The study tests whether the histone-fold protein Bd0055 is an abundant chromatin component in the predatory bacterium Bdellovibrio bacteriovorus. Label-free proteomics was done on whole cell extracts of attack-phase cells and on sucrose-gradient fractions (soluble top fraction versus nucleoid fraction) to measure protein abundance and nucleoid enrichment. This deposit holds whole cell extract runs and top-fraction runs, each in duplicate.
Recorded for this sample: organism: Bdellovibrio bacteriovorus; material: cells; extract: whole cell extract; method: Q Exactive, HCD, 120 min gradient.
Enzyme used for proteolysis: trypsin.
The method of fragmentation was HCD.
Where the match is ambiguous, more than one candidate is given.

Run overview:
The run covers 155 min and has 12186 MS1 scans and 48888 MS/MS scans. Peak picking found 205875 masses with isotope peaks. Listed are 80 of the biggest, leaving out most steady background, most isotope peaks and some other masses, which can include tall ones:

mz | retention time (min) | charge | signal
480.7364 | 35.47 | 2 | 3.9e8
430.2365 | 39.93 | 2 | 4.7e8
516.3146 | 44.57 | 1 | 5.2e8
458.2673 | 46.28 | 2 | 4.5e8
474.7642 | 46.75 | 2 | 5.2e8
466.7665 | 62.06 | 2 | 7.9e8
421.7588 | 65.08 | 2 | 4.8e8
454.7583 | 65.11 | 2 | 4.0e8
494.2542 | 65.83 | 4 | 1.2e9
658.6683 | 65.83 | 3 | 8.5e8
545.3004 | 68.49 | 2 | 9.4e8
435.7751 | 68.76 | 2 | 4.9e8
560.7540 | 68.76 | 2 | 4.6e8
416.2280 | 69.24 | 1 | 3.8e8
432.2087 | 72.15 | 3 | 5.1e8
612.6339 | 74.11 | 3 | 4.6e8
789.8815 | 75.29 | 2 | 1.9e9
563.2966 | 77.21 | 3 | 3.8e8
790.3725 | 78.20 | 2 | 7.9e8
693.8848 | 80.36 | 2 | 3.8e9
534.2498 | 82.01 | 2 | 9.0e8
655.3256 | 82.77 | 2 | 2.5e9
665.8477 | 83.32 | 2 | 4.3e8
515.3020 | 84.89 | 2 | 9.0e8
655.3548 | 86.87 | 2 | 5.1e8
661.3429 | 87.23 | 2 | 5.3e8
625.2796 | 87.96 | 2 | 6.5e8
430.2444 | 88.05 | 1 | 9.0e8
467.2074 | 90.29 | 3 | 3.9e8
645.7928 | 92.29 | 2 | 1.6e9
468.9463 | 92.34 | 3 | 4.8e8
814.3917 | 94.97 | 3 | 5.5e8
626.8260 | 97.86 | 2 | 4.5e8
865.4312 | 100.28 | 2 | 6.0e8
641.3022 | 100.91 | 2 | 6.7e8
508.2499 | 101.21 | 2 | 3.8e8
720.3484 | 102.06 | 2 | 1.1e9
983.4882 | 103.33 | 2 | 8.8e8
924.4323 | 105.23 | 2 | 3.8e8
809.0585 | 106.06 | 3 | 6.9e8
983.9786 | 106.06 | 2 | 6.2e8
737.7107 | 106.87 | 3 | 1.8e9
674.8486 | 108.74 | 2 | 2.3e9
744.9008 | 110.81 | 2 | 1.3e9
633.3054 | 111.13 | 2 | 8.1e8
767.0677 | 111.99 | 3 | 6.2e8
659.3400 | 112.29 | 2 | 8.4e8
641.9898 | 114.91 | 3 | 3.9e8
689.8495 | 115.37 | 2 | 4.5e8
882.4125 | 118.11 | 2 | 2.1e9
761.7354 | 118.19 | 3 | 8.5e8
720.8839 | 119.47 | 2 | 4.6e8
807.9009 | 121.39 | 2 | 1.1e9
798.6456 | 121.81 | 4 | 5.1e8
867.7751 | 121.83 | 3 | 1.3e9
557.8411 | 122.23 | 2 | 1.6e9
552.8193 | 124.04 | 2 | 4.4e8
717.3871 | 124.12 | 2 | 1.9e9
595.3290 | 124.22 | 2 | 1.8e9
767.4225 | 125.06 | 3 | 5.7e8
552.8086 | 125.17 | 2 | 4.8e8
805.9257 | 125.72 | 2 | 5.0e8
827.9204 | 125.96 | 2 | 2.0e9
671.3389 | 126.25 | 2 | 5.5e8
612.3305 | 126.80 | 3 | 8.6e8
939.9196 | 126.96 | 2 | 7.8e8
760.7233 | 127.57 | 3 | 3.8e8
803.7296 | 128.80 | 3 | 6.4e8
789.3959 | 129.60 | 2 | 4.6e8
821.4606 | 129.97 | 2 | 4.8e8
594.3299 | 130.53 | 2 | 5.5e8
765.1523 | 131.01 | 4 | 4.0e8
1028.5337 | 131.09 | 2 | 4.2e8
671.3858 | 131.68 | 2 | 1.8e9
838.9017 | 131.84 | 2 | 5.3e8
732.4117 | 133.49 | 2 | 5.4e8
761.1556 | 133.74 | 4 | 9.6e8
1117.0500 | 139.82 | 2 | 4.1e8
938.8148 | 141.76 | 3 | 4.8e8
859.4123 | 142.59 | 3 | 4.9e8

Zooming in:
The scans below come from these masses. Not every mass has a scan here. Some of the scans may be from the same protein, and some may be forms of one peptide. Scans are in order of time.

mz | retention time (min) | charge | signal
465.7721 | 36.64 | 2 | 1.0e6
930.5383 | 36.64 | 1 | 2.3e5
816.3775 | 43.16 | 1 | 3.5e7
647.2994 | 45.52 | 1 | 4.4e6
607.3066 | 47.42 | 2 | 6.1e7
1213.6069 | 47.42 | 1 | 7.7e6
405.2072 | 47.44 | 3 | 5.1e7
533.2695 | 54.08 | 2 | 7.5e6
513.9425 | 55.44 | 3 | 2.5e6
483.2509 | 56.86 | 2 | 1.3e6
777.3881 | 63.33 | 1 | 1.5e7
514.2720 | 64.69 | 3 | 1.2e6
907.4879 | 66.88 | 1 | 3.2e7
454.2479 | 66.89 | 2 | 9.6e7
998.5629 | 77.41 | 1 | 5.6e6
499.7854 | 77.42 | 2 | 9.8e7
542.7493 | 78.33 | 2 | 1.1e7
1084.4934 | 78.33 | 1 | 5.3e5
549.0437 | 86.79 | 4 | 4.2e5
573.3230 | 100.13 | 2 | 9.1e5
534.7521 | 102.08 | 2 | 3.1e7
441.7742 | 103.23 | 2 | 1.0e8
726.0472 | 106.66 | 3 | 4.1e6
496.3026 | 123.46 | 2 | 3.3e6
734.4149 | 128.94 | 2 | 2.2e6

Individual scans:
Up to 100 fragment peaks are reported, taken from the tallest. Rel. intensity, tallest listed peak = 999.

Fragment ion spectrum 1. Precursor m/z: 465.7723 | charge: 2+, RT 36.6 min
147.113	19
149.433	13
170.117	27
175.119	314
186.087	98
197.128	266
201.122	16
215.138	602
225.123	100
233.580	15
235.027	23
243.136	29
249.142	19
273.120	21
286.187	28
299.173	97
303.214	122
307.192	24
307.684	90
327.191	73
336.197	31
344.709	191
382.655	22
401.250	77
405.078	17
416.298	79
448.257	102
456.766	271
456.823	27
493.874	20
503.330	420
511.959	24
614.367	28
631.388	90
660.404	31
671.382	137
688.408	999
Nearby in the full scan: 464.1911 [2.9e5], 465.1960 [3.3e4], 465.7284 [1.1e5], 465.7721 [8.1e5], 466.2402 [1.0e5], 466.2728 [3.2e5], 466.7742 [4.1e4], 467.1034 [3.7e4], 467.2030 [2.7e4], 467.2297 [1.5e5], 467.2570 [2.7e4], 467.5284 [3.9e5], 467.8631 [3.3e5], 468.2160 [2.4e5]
Sequences that fit: {"EIGQSIKR": 0.99}
Source protein: Small ribosomal subunit protein uS13 (rpsM, Q6MJ33)
Peaks accounted for: y1 at 175.119, y2 at 303.214, y3 at 416.298, y4 at 503.330, y5 at 631.388, y6 at 688.408, y6^2 at 344.709, y7^2 at 401.250, b2 at 243.136, y2-17 at 286.187, y5-17 at 614.367, y5-18^2 at 307.192, y5-17^2 at 307.684, y6-17 at 671.382, y6-17^2 at 336.197, b2-18 at 225.123, a2 at 215.138, p-18^2 at 456.766, internal GQ at 186.087, internal SI at 201.122, internal GQS at 273.120, internal IGQ at 299.173

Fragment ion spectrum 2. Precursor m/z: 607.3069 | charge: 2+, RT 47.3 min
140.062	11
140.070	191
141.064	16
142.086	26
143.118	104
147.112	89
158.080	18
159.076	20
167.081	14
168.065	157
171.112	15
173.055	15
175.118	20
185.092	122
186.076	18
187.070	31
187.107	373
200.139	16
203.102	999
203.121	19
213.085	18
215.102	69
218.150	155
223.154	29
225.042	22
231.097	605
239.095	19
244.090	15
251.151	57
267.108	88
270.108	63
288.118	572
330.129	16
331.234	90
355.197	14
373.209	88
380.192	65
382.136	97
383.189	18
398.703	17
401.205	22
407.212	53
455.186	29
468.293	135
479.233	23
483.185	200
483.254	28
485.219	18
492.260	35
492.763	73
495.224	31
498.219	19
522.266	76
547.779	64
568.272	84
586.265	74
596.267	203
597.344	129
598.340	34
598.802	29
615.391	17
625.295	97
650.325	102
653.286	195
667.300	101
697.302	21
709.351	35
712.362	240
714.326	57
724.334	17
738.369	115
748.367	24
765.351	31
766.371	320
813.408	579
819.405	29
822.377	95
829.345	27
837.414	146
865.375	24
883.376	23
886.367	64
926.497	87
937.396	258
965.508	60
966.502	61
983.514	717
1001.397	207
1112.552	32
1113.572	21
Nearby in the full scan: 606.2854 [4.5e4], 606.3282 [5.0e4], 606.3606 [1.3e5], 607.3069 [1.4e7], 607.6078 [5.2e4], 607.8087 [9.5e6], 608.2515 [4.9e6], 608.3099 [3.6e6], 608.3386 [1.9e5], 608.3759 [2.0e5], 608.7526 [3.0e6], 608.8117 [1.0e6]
Sequences that fit: {"TEGLTDEHIAK": 0.99}
Source protein: Small ribosomal subunit protein uS13 (rpsM, Q6MJ33)
Peaks accounted for: y1 at 147.112, y2 at 218.150, y3 at 331.234, y4 at 468.293, y6 at 712.362, y7 at 813.408, y7^2 at 407.212, y8 at 926.497, y9 at 983.514, y9^2 at 492.260, y10 at 1112.552, b2 at 231.097, b3 at 288.118, b4 at 401.205, b8 at 883.376, y2-18 at 200.139, y9-18 at 965.508, y9-18^2 at 483.254, y10-18^2 at 547.779, b2-18 at 213.085, b3-18 at 270.108, b4-18 at 383.189, b8-18 at 865.375, a2 at 203.102, a4 at 373.209, internal GL-28 at 143.118, internal EG-28 at 159.076, internal GL at 171.112, internal EG at 187.070, internal HI-28 at 223.154, internal HI at 251.151, internal EH at 267.108, internal EHI at 380.192, internal DEH at 382.136, internal TDEH at 483.185
Probable second peptide in the scan: DVDGDQTYM[+15.9949]R [z=2] - y1 at 175.118, b2 at 215.102, b3 at 330.129, y3 at 485.219, y4 at 586.265, y5 at 714.326, y6 at 829.345, y7 at 886.367, y8 at 1001.397

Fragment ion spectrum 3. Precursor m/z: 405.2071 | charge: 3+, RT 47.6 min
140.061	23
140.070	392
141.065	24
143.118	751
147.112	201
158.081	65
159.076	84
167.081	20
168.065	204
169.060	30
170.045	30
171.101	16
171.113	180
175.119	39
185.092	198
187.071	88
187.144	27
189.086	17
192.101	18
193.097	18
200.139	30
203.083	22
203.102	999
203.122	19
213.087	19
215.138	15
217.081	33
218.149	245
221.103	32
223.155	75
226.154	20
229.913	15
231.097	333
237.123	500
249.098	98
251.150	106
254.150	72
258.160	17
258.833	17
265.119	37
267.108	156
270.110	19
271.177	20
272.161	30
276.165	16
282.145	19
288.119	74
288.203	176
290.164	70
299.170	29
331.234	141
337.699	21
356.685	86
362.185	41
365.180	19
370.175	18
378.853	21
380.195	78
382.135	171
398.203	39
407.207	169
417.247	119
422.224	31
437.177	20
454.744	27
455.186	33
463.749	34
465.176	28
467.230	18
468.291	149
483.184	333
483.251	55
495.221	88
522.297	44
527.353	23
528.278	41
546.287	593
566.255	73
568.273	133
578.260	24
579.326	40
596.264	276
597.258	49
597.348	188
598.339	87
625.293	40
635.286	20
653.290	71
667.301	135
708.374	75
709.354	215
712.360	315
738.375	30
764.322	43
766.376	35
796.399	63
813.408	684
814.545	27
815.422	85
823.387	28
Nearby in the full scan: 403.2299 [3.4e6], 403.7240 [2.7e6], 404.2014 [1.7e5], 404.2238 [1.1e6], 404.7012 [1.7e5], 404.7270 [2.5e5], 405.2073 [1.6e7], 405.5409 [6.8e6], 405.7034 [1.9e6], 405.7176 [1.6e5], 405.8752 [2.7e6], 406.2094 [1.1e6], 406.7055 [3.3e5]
The same neutral mass as scan 2, in a different charge state and at about the same time. The peaks in common include scan 2's b3, y1, y2, y3, y4, y6, y7 and y7^2.
Sequences that fit: {"TEGLTDEHIAK": 0.99}
Source protein: Small ribosomal subunit protein uS13 (rpsM, Q6MJ33)
Peaks accounted for: y1 at 147.112, y2 at 218.149, y3 at 331.234, y4 at 468.291, y5^2 at 299.170, y6 at 712.360, y6^2 at 356.685, y7 at 813.408, y7^2 at 407.207, y8^2 at 463.749, b2 at 231.097, b3 at 288.119, y2-18 at 200.139, y5-18 at 579.326, y5-18^2 at 290.164, y7-18^2 at 398.203, y8-18^2 at 454.744, y9-18^2 at 483.251, b2-18 at 213.087, b3-18 at 270.110, a2 at 203.102, internal GLT-18 at 254.150, internal GLT at 272.161, internal EHI at 380.195, internal DEH at 382.135, internal TDEH at 483.184, internal DEHI at 495.221

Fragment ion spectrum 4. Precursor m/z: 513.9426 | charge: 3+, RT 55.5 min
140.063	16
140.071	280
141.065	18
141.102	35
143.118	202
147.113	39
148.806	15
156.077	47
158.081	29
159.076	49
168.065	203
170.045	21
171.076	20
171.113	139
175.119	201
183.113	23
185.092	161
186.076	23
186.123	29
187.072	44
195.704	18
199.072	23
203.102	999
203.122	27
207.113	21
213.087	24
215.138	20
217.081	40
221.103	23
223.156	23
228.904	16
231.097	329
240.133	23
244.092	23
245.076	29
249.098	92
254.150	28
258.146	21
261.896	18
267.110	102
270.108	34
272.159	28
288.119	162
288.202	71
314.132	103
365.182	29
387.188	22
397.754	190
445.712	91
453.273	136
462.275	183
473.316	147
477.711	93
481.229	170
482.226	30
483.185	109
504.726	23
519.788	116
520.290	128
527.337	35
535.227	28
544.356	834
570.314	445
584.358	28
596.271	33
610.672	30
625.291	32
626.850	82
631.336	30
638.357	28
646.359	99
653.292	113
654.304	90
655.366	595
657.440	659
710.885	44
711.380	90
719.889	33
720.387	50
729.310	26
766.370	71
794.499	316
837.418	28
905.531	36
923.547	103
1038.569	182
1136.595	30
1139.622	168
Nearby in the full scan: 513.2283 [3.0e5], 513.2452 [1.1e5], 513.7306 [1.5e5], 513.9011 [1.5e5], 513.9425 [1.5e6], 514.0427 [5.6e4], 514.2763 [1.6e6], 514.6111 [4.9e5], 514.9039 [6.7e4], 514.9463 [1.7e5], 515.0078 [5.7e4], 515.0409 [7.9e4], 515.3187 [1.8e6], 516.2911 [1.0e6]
Against scan 3, this peptide measures about 326.21 Da heavier. Recurring here: scan 3's b2 and b3. Moved by the same mass, divided by the ion's charge: that scan's y1 to 473.316 (y3 here), y2 to 544.356 (y4 here), y3 to 657.440 (y5 here), y4 to 794.499 (y6 here), y5^2 to 462.275 (y7^2 here).
Sequences that fit: {"TEGLTDEHIAK[+57.0215]IR": 0.90}
Source protein: Small ribosomal subunit protein uS13 (rpsM, Q6MJ33)
Peaks accounted for: y1 at 175.119, y2 at 288.202, y3 at 473.316, y4 at 544.356, y5 at 657.440, y6 at 794.499, y6^2 at 397.754, y7 at 923.547, y7^2 at 462.275, y8 at 1038.569, y8^2 at 519.788, y9 at 1139.622, y9^2 at 570.314, y10^2 at 626.850, y11^2 at 655.366, y12^2 at 719.889, b2 at 231.097, b3 at 288.119, y7-18 at 905.531, y7-18^2 at 453.273, y11-18^2 at 646.359, y12-18^2 at 710.885, b2-18 at 213.087, b3-18 at 270.108, a2 at 203.102, internal GL-28 at 143.118, internal EG-28 at 159.076, internal GL at 171.113, internal EG at 187.072, internal TD-18 at 199.072, internal LT at 215.138, internal TD at 217.081, internal DE at 245.076, internal EH-18 at 249.098, internal GLT-18 at 254.150, internal EH at 267.110, internal GLT at 272.159, internal GLTD at 387.188, internal TDEH at 483.185, y8^2 M+1 at 520.290, y12^2 M+1 at 720.387

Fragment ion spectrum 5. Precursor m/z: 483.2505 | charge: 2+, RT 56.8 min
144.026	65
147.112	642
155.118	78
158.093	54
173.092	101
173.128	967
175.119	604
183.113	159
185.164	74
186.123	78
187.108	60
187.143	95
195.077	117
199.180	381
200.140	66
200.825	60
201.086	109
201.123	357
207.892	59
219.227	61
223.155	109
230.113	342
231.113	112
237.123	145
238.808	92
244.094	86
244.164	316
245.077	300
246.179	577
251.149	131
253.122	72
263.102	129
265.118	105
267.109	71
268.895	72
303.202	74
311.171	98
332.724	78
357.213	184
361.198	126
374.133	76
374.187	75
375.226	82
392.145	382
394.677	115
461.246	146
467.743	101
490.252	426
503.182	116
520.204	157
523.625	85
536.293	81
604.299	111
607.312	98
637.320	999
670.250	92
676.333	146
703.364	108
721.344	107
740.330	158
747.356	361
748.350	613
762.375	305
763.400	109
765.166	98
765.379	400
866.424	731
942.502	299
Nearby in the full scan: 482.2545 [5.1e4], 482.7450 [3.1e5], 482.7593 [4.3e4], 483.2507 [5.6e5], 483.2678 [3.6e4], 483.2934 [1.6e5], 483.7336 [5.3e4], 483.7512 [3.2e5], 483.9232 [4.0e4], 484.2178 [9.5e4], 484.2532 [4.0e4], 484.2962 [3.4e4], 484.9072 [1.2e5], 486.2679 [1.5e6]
Sequences that fit: {"VTQFDEVK": 0.99}
Source protein: Flavodoxin-like fold domain-containing protein (Bd3715, Q6MH45)
Peaks accounted for: y1 at 147.112, y2 at 246.179, y3 at 375.226, y4 at 490.252, y5 at 637.320, y6 at 765.379, y7 at 866.424, b2 at 201.123, y3-18 at 357.213, y6-18 at 747.356, y6-17 at 748.350, y6-18^2 at 374.187, b2-18 at 183.113, b3-18 at 311.171, a2 at 173.128, internal TQ at 230.113, internal DE at 245.077, internal FD at 263.102, internal FDE-18 at 374.133, internal FDE at 392.145, internal QFDE at 520.204

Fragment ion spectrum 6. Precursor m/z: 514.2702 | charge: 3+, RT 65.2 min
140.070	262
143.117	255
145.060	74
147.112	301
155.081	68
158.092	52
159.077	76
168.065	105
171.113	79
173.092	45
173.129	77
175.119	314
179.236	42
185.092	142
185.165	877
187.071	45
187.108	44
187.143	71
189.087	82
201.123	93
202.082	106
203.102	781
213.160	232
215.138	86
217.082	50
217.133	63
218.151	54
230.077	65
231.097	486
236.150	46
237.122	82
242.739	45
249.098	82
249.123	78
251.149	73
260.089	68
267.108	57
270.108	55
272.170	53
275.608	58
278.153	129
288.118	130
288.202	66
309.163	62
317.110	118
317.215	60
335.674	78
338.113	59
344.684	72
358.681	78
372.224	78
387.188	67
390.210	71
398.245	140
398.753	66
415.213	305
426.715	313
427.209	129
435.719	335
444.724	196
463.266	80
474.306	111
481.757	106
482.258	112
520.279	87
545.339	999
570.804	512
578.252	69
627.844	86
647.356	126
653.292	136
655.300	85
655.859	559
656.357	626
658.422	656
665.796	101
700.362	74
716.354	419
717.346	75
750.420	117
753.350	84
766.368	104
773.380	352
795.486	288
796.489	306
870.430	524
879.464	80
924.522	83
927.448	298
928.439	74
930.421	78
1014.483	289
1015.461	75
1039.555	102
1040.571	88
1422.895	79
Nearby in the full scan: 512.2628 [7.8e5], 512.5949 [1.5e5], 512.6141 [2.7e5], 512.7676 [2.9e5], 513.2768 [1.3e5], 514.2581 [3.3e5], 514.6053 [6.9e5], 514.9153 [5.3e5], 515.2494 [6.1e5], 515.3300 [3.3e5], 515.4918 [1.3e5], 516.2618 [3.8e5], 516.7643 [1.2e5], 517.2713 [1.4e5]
Against scan 4, this peptide measures about 0.98 Da heavier. Recurring here: scan 4's b2, b3, y1 and y2. Moved by the same mass, divided by the ion's charge: scan 4's y3 to 474.306, y4 to 545.339, y5 to 658.422, y6 to 795.486, y6^2 to 398.245.
Sequences that fit: {"TEGLTDEHIAK[+58.0055]IR": 0.75, "another sequence or form": 0.25}
Source protein: Small ribosomal subunit protein uS13 (rpsM, Q6MJ33), if the peptide is right
Peaks accounted for: y1 at 175.119, y2 at 288.202, y3 at 474.306, y4 at 545.339, y5 at 658.422, y6 at 795.486, y6^2 at 398.245, y7 at 924.522, y8 at 1039.555, y8^2 at 520.279, y9^2 at 570.804, y11^2 at 655.859, b2 at 231.097, b3 at 288.118, y1-17 at 158.092, b3-18 at 270.108, a2 at 203.102, internal GLTD at 387.188, y11^2 M+1 at 656.357

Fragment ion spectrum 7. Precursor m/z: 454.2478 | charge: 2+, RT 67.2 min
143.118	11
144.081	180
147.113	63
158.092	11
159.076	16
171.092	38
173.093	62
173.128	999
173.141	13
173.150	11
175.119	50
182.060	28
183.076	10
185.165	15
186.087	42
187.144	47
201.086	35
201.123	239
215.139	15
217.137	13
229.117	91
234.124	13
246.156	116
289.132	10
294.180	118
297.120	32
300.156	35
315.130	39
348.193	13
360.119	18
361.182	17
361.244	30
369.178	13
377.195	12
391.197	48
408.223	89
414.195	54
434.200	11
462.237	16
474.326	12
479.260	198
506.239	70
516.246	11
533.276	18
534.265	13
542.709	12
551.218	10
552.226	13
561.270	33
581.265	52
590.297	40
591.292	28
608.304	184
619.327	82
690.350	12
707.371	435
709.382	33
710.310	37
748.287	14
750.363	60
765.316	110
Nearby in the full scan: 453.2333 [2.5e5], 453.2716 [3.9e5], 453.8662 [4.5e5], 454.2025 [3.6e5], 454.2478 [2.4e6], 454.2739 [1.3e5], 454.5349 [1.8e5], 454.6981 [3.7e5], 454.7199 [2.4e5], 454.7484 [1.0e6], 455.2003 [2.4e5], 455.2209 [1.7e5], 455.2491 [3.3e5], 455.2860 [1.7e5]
Sequences that fit: {"SIVEANFK": 0.99}
Source protein: Small ribosomal subunit protein uS13 (rpsM, Q6MJ33)
Peaks accounted for: y1 at 147.113, y2 at 294.180, y3 at 408.223, y4 at 479.260, y5 at 608.304, y6 at 707.371, b2 at 201.123, y3-17 at 391.197, y4-17 at 462.237, y5-18 at 590.297, y6-17 at 690.350, a2 at 173.128, internal AN-28 at 158.092, internal EA-28 at 173.093, internal EA-18 at 183.076, internal AN at 186.087, internal EA at 201.086, internal VE at 229.117, internal EAN-18 at 297.120, internal VEA at 300.156, internal EAN at 315.130, internal VEAN at 414.195

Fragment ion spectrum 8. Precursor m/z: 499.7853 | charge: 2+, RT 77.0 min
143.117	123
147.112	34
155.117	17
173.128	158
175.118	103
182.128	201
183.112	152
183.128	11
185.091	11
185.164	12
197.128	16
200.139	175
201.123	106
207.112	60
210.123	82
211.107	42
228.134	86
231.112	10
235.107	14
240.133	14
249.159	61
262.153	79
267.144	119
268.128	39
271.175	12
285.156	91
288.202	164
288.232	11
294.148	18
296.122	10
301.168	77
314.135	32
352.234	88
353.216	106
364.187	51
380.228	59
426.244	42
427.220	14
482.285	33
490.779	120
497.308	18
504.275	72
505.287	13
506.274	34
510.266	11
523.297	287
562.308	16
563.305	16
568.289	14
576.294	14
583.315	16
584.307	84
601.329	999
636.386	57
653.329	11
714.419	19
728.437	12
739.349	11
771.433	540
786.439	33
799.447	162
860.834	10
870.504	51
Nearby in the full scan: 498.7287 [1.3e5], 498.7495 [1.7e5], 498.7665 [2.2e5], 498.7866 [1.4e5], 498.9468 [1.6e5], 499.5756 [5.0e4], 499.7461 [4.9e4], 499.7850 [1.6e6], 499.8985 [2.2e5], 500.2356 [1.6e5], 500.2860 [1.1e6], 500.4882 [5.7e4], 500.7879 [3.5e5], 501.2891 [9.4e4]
Sequences that fit: {"QVGIPSELR": 0.99}
Source protein: Small ribosomal subunit protein uS13 (rpsM, Q6MJ33)
Peaks accounted for: y1 at 175.118, y2 at 288.202, y4 at 504.275, y5 at 601.329, y5^2 at 301.168, y6 at 714.419, y7 at 771.433, y8 at 870.504, b2 at 228.134, b3 at 285.156, y2-17 at 271.175, y5-18 at 583.315, y5-17 at 584.307, b2-18 at 210.123, b2-17 at 211.107, b3-18 at 267.144, b3-17 at 268.128, b4-18 at 380.228, a2 at 200.139, p-18^2 at 490.779, internal PS at 185.091, internal PSE-18 at 296.122, internal PSE at 314.135, internal IPSE at 427.220

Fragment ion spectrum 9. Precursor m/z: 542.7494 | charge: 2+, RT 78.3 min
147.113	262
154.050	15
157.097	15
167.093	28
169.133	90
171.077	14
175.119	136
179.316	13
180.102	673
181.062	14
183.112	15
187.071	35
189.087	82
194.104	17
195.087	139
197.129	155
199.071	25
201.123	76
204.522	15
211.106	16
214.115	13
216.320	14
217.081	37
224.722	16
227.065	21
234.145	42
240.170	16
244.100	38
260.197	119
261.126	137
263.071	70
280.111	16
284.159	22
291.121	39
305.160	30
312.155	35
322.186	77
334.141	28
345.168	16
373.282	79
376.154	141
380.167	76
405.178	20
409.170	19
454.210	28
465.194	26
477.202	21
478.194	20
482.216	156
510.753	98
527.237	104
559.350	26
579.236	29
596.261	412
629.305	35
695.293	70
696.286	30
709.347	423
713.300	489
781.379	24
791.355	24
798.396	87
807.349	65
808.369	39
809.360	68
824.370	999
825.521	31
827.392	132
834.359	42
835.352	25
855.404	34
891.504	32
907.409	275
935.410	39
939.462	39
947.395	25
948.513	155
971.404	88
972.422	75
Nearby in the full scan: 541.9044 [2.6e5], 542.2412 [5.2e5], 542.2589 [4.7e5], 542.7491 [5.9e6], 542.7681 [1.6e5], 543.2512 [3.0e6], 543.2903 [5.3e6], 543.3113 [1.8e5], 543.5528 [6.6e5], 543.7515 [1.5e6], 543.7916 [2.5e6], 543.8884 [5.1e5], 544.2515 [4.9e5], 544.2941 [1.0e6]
Sequences that fit: {"LM[+15.9949]DLNC[+57.0215]FR": 0.99}
Source protein: Small ribosomal subunit protein uS13 (rpsM, Q6MJ33)
Peaks accounted for: y1 at 175.119, y2 at 322.186, y3 at 482.216, y4 at 596.261, y5 at 709.347, y6 at 824.370, y7 at 971.404, b2 at 261.126, b3 at 376.154, y2-17 at 305.160, y3-17 at 465.194, y4-17 at 579.236, y6-17 at 807.349, y7-64 at 907.409, y7-18^2 at 477.202, b2-64 at 197.129, b3-64 at 312.155, p-64^2 at 510.753
Probable second peptide in the scan: HGNAFADLIK [z=2] - y1 at 147.113, b2 at 195.087, y2 at 260.197, y3 at 373.282, b4 at 380.167, b5 at 527.237, b7 at 713.300, b9 at 939.462, y9 at 948.513

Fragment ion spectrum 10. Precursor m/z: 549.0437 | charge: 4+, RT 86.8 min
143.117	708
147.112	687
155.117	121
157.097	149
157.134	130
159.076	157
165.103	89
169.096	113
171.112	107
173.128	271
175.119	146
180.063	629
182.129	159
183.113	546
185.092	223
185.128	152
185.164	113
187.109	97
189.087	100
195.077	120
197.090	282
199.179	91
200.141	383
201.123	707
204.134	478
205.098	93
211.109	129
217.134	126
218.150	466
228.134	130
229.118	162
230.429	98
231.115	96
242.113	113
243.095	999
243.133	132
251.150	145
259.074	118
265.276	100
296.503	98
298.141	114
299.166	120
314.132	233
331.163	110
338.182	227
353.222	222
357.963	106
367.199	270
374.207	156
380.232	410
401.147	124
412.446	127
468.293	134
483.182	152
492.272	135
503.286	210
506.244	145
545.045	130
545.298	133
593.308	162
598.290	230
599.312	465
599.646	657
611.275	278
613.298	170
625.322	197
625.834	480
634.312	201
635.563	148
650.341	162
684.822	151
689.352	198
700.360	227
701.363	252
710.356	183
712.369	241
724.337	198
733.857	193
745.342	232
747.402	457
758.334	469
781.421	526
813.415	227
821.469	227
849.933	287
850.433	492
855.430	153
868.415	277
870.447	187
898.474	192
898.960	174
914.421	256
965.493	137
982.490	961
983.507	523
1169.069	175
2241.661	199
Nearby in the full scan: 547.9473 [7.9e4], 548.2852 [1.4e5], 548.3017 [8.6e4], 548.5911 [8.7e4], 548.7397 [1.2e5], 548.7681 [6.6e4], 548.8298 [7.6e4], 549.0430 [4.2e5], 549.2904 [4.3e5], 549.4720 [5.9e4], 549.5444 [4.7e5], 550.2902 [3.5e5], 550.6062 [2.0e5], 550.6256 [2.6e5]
Compared with scan 3, the neutral mass is about 979.55 Da heavier. Shared peaks include scan 3's y1, y2, y4, y5^2, y6 and y7.
Sequences that fit: {"QVGIPSELRTEGLTDEHIAK": 0.99}
Source protein: Small ribosomal subunit protein uS13 (rpsM, Q6MJ33)
Peaks accounted for: y1 at 147.112, y2 at 218.150, y4 at 468.293, y5^2 at 299.166, y6 at 712.369, y7 at 813.415, y9 at 983.507, y15^2 at 849.933, y16^2 at 898.474, y16^3 at 599.312, b2 at 228.134, y2-17 at 201.123, y9-18 at 965.493, y11-18^2 at 598.290, b2-17 at 211.109, b4-18 at 380.232, b12-18^2 at 625.322, a2 at 200.141, internal PSE at 314.132, internal TDEH at 483.182, y16^3 M+1 at 599.646, y15^2 M+1 at 850.433

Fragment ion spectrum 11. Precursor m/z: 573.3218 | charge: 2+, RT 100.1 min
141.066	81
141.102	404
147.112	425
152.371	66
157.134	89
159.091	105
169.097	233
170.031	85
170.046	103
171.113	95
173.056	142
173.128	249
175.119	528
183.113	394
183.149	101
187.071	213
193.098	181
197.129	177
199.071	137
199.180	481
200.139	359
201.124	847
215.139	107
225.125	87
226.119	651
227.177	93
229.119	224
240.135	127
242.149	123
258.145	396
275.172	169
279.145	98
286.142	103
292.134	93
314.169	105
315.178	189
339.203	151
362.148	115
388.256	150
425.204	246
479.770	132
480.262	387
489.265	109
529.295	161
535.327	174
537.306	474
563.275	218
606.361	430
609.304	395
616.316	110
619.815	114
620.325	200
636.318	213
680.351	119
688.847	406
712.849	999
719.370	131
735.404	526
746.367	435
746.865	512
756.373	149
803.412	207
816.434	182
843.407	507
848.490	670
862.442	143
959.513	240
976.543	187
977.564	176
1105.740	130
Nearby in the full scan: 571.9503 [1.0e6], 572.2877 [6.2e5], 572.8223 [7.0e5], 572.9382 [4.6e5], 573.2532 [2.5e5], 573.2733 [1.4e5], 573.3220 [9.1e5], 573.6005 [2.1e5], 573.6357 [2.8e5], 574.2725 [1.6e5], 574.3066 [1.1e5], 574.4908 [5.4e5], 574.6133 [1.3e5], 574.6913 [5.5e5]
Sequences that fit: {"APQIEAFLQK at M+1": 0.99}
Source protein: Flavodoxin-like fold domain-containing protein (Bd3715, Q6MH45)
Peaks accounted for: y1 at 147.112, y2 at 275.172, y3 at 388.256, y4 at 535.327, y5 at 606.361, y6 at 735.404, y7 at 848.490, y8 at 976.543, y9^2 at 537.306, b2 at 169.097, y2-17 at 258.145, y8-17 at 959.513, y8-18^2 at 479.770, y8-17^2 at 480.262, b3-18 at 279.145, a2 at 141.102, internal IEA at 314.169, internal PQI at 339.203

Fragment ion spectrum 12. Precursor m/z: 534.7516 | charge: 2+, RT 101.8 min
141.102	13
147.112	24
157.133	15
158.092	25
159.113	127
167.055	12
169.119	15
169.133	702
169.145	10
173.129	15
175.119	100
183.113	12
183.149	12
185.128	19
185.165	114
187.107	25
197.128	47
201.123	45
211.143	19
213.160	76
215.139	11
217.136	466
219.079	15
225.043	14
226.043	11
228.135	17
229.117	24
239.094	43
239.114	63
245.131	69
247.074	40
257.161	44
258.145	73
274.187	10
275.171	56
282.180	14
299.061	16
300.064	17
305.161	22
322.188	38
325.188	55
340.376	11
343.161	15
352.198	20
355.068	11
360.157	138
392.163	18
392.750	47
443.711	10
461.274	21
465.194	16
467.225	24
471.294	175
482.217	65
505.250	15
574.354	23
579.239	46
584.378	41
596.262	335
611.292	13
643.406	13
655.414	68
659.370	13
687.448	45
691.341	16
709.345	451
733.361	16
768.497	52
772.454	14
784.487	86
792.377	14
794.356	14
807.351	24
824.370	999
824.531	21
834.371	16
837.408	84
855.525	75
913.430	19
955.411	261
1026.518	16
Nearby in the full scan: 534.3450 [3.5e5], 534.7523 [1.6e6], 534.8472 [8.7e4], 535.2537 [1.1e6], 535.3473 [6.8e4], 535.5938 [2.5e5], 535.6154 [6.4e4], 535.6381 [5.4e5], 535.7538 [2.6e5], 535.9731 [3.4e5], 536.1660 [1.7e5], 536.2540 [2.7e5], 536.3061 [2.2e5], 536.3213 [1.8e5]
Against scan 9, this peptide measures about 16.00 Da lighter. Shared peaks include scan 9's y1, y2, y3, y4, y5 and y6. Shifted by that mass: that scan's b2 to 245.131, b3 to 360.157, y7 to 955.411.
Sequences that fit: {"LMDLNC[+57.0215]FR": 0.99}
Source protein: Small ribosomal subunit protein uS13 (rpsM, Q6MJ33)
Peaks accounted for: y1 at 175.119, y2 at 322.188, y3 at 482.217, y4 at 596.262, y5 at 709.345, y6 at 824.370, y7 at 955.411, b2 at 245.131, b3 at 360.157, y1-17 at 158.092, y2-17 at 305.161, y3-17 at 465.194, y4-17 at 579.239, y6-17 at 807.351, a2 at 217.136, internal DL-28 at 201.123, internal MD-28 at 219.079, internal LN at 228.135, internal DL at 229.117, internal MD at 247.074, internal DLN at 343.161

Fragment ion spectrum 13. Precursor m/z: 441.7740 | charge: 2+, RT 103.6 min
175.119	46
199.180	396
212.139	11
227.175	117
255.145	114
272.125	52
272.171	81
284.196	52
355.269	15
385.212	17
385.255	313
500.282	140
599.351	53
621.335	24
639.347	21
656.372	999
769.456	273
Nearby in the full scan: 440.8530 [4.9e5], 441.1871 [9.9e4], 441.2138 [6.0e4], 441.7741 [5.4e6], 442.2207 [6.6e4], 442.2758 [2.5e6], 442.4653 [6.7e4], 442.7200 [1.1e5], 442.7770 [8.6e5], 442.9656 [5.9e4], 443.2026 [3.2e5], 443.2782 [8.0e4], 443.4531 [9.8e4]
Sequences that fit: {"ILGVDLPR": 0.70, "LLGVDLPR": 0.25}
Source protein: Small ribosomal subunit protein uS13 (rpsM, Q6MJ33)
Peaks accounted for, taking the likeliest candidate: y1 at 175.119, y2 at 272.171, y3 at 385.255, y4 at 500.282, y5 at 599.351, y6 at 656.372, y7 at 769.456, b2 at 227.175, b3 at 284.196, y2-17 at 255.145, y6-17 at 639.347, a2 at 199.180, internal GVD at 272.125

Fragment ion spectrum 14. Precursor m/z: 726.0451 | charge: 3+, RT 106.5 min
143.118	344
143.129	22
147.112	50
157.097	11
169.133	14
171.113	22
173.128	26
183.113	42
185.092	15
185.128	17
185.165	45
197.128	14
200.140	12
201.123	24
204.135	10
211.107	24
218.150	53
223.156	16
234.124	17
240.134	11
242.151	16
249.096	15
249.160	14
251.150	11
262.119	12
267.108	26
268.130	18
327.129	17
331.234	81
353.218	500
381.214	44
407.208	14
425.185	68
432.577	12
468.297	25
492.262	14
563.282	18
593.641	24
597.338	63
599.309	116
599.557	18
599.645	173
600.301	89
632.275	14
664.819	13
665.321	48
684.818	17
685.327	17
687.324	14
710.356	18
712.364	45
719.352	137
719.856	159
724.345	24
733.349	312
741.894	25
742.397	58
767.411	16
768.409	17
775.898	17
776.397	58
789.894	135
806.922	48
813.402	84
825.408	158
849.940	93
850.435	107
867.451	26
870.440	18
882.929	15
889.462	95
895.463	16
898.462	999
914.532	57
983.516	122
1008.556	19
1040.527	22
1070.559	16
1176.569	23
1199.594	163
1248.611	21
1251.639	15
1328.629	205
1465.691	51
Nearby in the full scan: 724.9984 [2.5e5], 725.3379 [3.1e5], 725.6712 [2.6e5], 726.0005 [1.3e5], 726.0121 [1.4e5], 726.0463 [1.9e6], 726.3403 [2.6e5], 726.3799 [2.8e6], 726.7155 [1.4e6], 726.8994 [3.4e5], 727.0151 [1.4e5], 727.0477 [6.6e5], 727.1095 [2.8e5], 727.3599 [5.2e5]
Against scan 10, the neutral mass is about 17.03 Da lighter. Recurring here: scan 10's y1, y2, y4, y6, y7, y9, y15^2 and y16^2. Moved by the same mass: that scan's b2 to 211.107.
Sequences that fit: {"[-17.0265]-QVGIPSELRTEGLTDEHIAK": 0.99}
Source protein: Small ribosomal subunit protein uS13 (rpsM, Q6MJ33)
Peaks accounted for: y1 at 147.112, y2 at 218.150, y3 at 331.234, y4 at 468.297, y5 at 597.338, y6 at 712.364, y7 at 813.402, y7^2 at 407.208, y9 at 983.516, y9^2 at 492.262, y13^2 at 741.894, y15^2 at 849.940, y16^2 at 898.462, b2 at 211.107, b3 at 268.130, b4 at 381.214, y2-18 at 200.140, y2-17 at 201.123, y16-18^2 at 889.462, b11-17 at 1176.569, a2 at 183.113, a3 at 240.134, a4 at 353.218, y15^2 M+1 at 850.435

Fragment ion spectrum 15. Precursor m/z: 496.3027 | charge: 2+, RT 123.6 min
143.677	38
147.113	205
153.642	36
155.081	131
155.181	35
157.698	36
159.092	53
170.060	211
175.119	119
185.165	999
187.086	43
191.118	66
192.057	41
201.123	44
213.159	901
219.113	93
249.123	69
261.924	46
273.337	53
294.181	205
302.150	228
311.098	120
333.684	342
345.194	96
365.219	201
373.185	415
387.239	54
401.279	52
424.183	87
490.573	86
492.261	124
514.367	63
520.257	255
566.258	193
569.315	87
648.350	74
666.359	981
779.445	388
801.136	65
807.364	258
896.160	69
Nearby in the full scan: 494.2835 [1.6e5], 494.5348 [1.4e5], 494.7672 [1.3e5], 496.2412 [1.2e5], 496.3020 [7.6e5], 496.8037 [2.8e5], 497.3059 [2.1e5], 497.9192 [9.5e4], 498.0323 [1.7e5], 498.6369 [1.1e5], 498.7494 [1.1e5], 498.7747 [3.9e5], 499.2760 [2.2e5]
Sequences that fit: {"VLLPGFAFK": 0.99}
Source protein: Flavodoxin-like fold domain-containing protein (Bd3715, Q6MH45)
Peaks accounted for: y1 at 147.113, y2 at 294.181, y3 at 365.219, y6 at 666.359, y6^2 at 333.684, y7 at 779.445, b2 at 213.159, a2 at 185.165, internal PG at 155.081, internal FA-28 at 191.118, internal FA at 219.113, internal PGF at 302.150, internal PGFA at 373.185, internal PGFAF at 520.257

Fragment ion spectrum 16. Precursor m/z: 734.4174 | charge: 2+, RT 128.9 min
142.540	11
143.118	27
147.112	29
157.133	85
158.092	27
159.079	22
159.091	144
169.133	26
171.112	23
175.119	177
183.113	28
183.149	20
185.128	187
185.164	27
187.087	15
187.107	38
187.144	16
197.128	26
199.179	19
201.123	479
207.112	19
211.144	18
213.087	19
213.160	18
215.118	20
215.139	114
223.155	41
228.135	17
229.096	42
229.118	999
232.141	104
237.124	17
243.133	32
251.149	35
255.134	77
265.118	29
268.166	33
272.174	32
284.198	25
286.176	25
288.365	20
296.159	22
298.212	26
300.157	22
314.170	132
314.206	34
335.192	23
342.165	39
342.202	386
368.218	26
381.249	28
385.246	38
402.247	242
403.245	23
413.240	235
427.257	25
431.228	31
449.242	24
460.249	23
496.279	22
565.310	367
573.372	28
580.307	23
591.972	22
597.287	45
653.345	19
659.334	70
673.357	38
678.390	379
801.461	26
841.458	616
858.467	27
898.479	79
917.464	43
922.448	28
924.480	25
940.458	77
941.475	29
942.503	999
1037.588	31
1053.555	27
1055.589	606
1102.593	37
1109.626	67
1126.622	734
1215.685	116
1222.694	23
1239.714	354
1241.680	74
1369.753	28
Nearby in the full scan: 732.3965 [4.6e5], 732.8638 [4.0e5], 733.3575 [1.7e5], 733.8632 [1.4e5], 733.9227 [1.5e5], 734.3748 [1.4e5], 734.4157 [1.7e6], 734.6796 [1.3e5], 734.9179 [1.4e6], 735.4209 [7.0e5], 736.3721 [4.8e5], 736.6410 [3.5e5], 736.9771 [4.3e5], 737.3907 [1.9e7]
Sequences that fit: {"VEIALTYIYGIGR": 0.99}
Source protein: Small ribosomal subunit protein uS13 (rpsM, Q6MJ33)
Peaks accounted for: y1 at 175.119, y2 at 232.141, y4 at 402.247, y5 at 565.310, y6 at 678.390, y7 at 841.458, y8 at 942.503, y9 at 1055.589, y10 at 1126.622, y11 at 1239.714, b2 at 229.118, b3 at 342.202, b4 at 413.240, y1-17 at 158.092, y9-18 at 1037.588, y11-17 at 1222.694, a2 at 201.123, a3 at 314.206, a4 at 385.246, internal GI-28 at 143.118, internal IA-28 at 157.133, internal GI at 171.112, internal IA at 185.128, internal LT-28 at 187.144, internal LT-18 at 197.128, internal LT at 215.139, internal GIG at 228.135, internal TY-28 at 237.124, internal EI at 243.133, internal TY at 265.118, internal ALT-18 at 268.166, internal ALT at 286.176, internal EIA-18 at 296.159, internal IAL at 298.212, internal EIA at 314.170, internal EIAL at 427.257, internal ALTY at 449.242

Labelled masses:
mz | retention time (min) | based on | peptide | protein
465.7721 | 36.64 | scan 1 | EIGQSIKR | rpsM
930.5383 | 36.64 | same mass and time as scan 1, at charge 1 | EIGQSIKR | rpsM
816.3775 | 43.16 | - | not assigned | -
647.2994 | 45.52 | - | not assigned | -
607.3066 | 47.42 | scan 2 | TEGLTDEHIAK | rpsM
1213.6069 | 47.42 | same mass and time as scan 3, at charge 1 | TEGLTDEHIAK | rpsM
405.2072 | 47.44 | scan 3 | TEGLTDEHIAK | rpsM
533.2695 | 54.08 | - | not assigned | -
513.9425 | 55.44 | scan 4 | TEGLTDEHIAK[+57.0215]IR | rpsM
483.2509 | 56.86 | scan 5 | VTQFDEVK | Flavodoxin-like fold domain-containing protein (Q6MH45)
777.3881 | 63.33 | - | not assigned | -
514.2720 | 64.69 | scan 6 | TEGLTDEHIAK[+58.0055]IR (uncertain) | rpsM, if the peptide is right
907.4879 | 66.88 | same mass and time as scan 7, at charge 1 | SIVEANFK | rpsM
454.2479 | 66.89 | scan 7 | SIVEANFK | rpsM
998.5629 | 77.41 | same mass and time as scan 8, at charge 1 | QVGIPSELR | rpsM
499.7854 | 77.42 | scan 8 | QVGIPSELR | rpsM
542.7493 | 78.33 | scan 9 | LM[+15.9949]DLNC[+57.0215]FR | rpsM
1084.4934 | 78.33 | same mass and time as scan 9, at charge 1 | LM[+15.9949]DLNC[+57.0215]FR | rpsM
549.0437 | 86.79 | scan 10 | QVGIPSELRTEGLTDEHIAK | rpsM
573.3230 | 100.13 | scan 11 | APQIEAFLQK at M+1 | Flavodoxin-like fold domain-containing protein (Q6MH45)
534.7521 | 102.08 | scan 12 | LMDLNC[+57.0215]FR | rpsM
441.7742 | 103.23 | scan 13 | ILGVDLPR (I or L uncertain) | rpsM
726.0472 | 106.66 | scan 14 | [-17.0265]-QVGIPSELRTEGLTDEHIAK | rpsM
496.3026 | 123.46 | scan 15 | VLLPGFAFK | Flavodoxin-like fold domain-containing protein (Q6MH45)
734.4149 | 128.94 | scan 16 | VEIALTYIYGIGR | rpsM

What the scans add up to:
- Scans 1, 2, 3, 4, 7, 8, 9, 10, 12, 13, 14 and 16: 9 peptides of Small ribosomal subunit protein uS13 (rpsM, Q6MJ33). These scans cover residues 4-11, 15-27, 36-65 and 73-88 of its 124 residues. Scan 6 may belong here too.
- Scans 5, 11 and 15: 3 peptides of Flavodoxin-like fold domain-containing protein (Bd3715, Q6MH45). These scans cover residues 98-106, 163-170 and 174-183 of its 192 residues.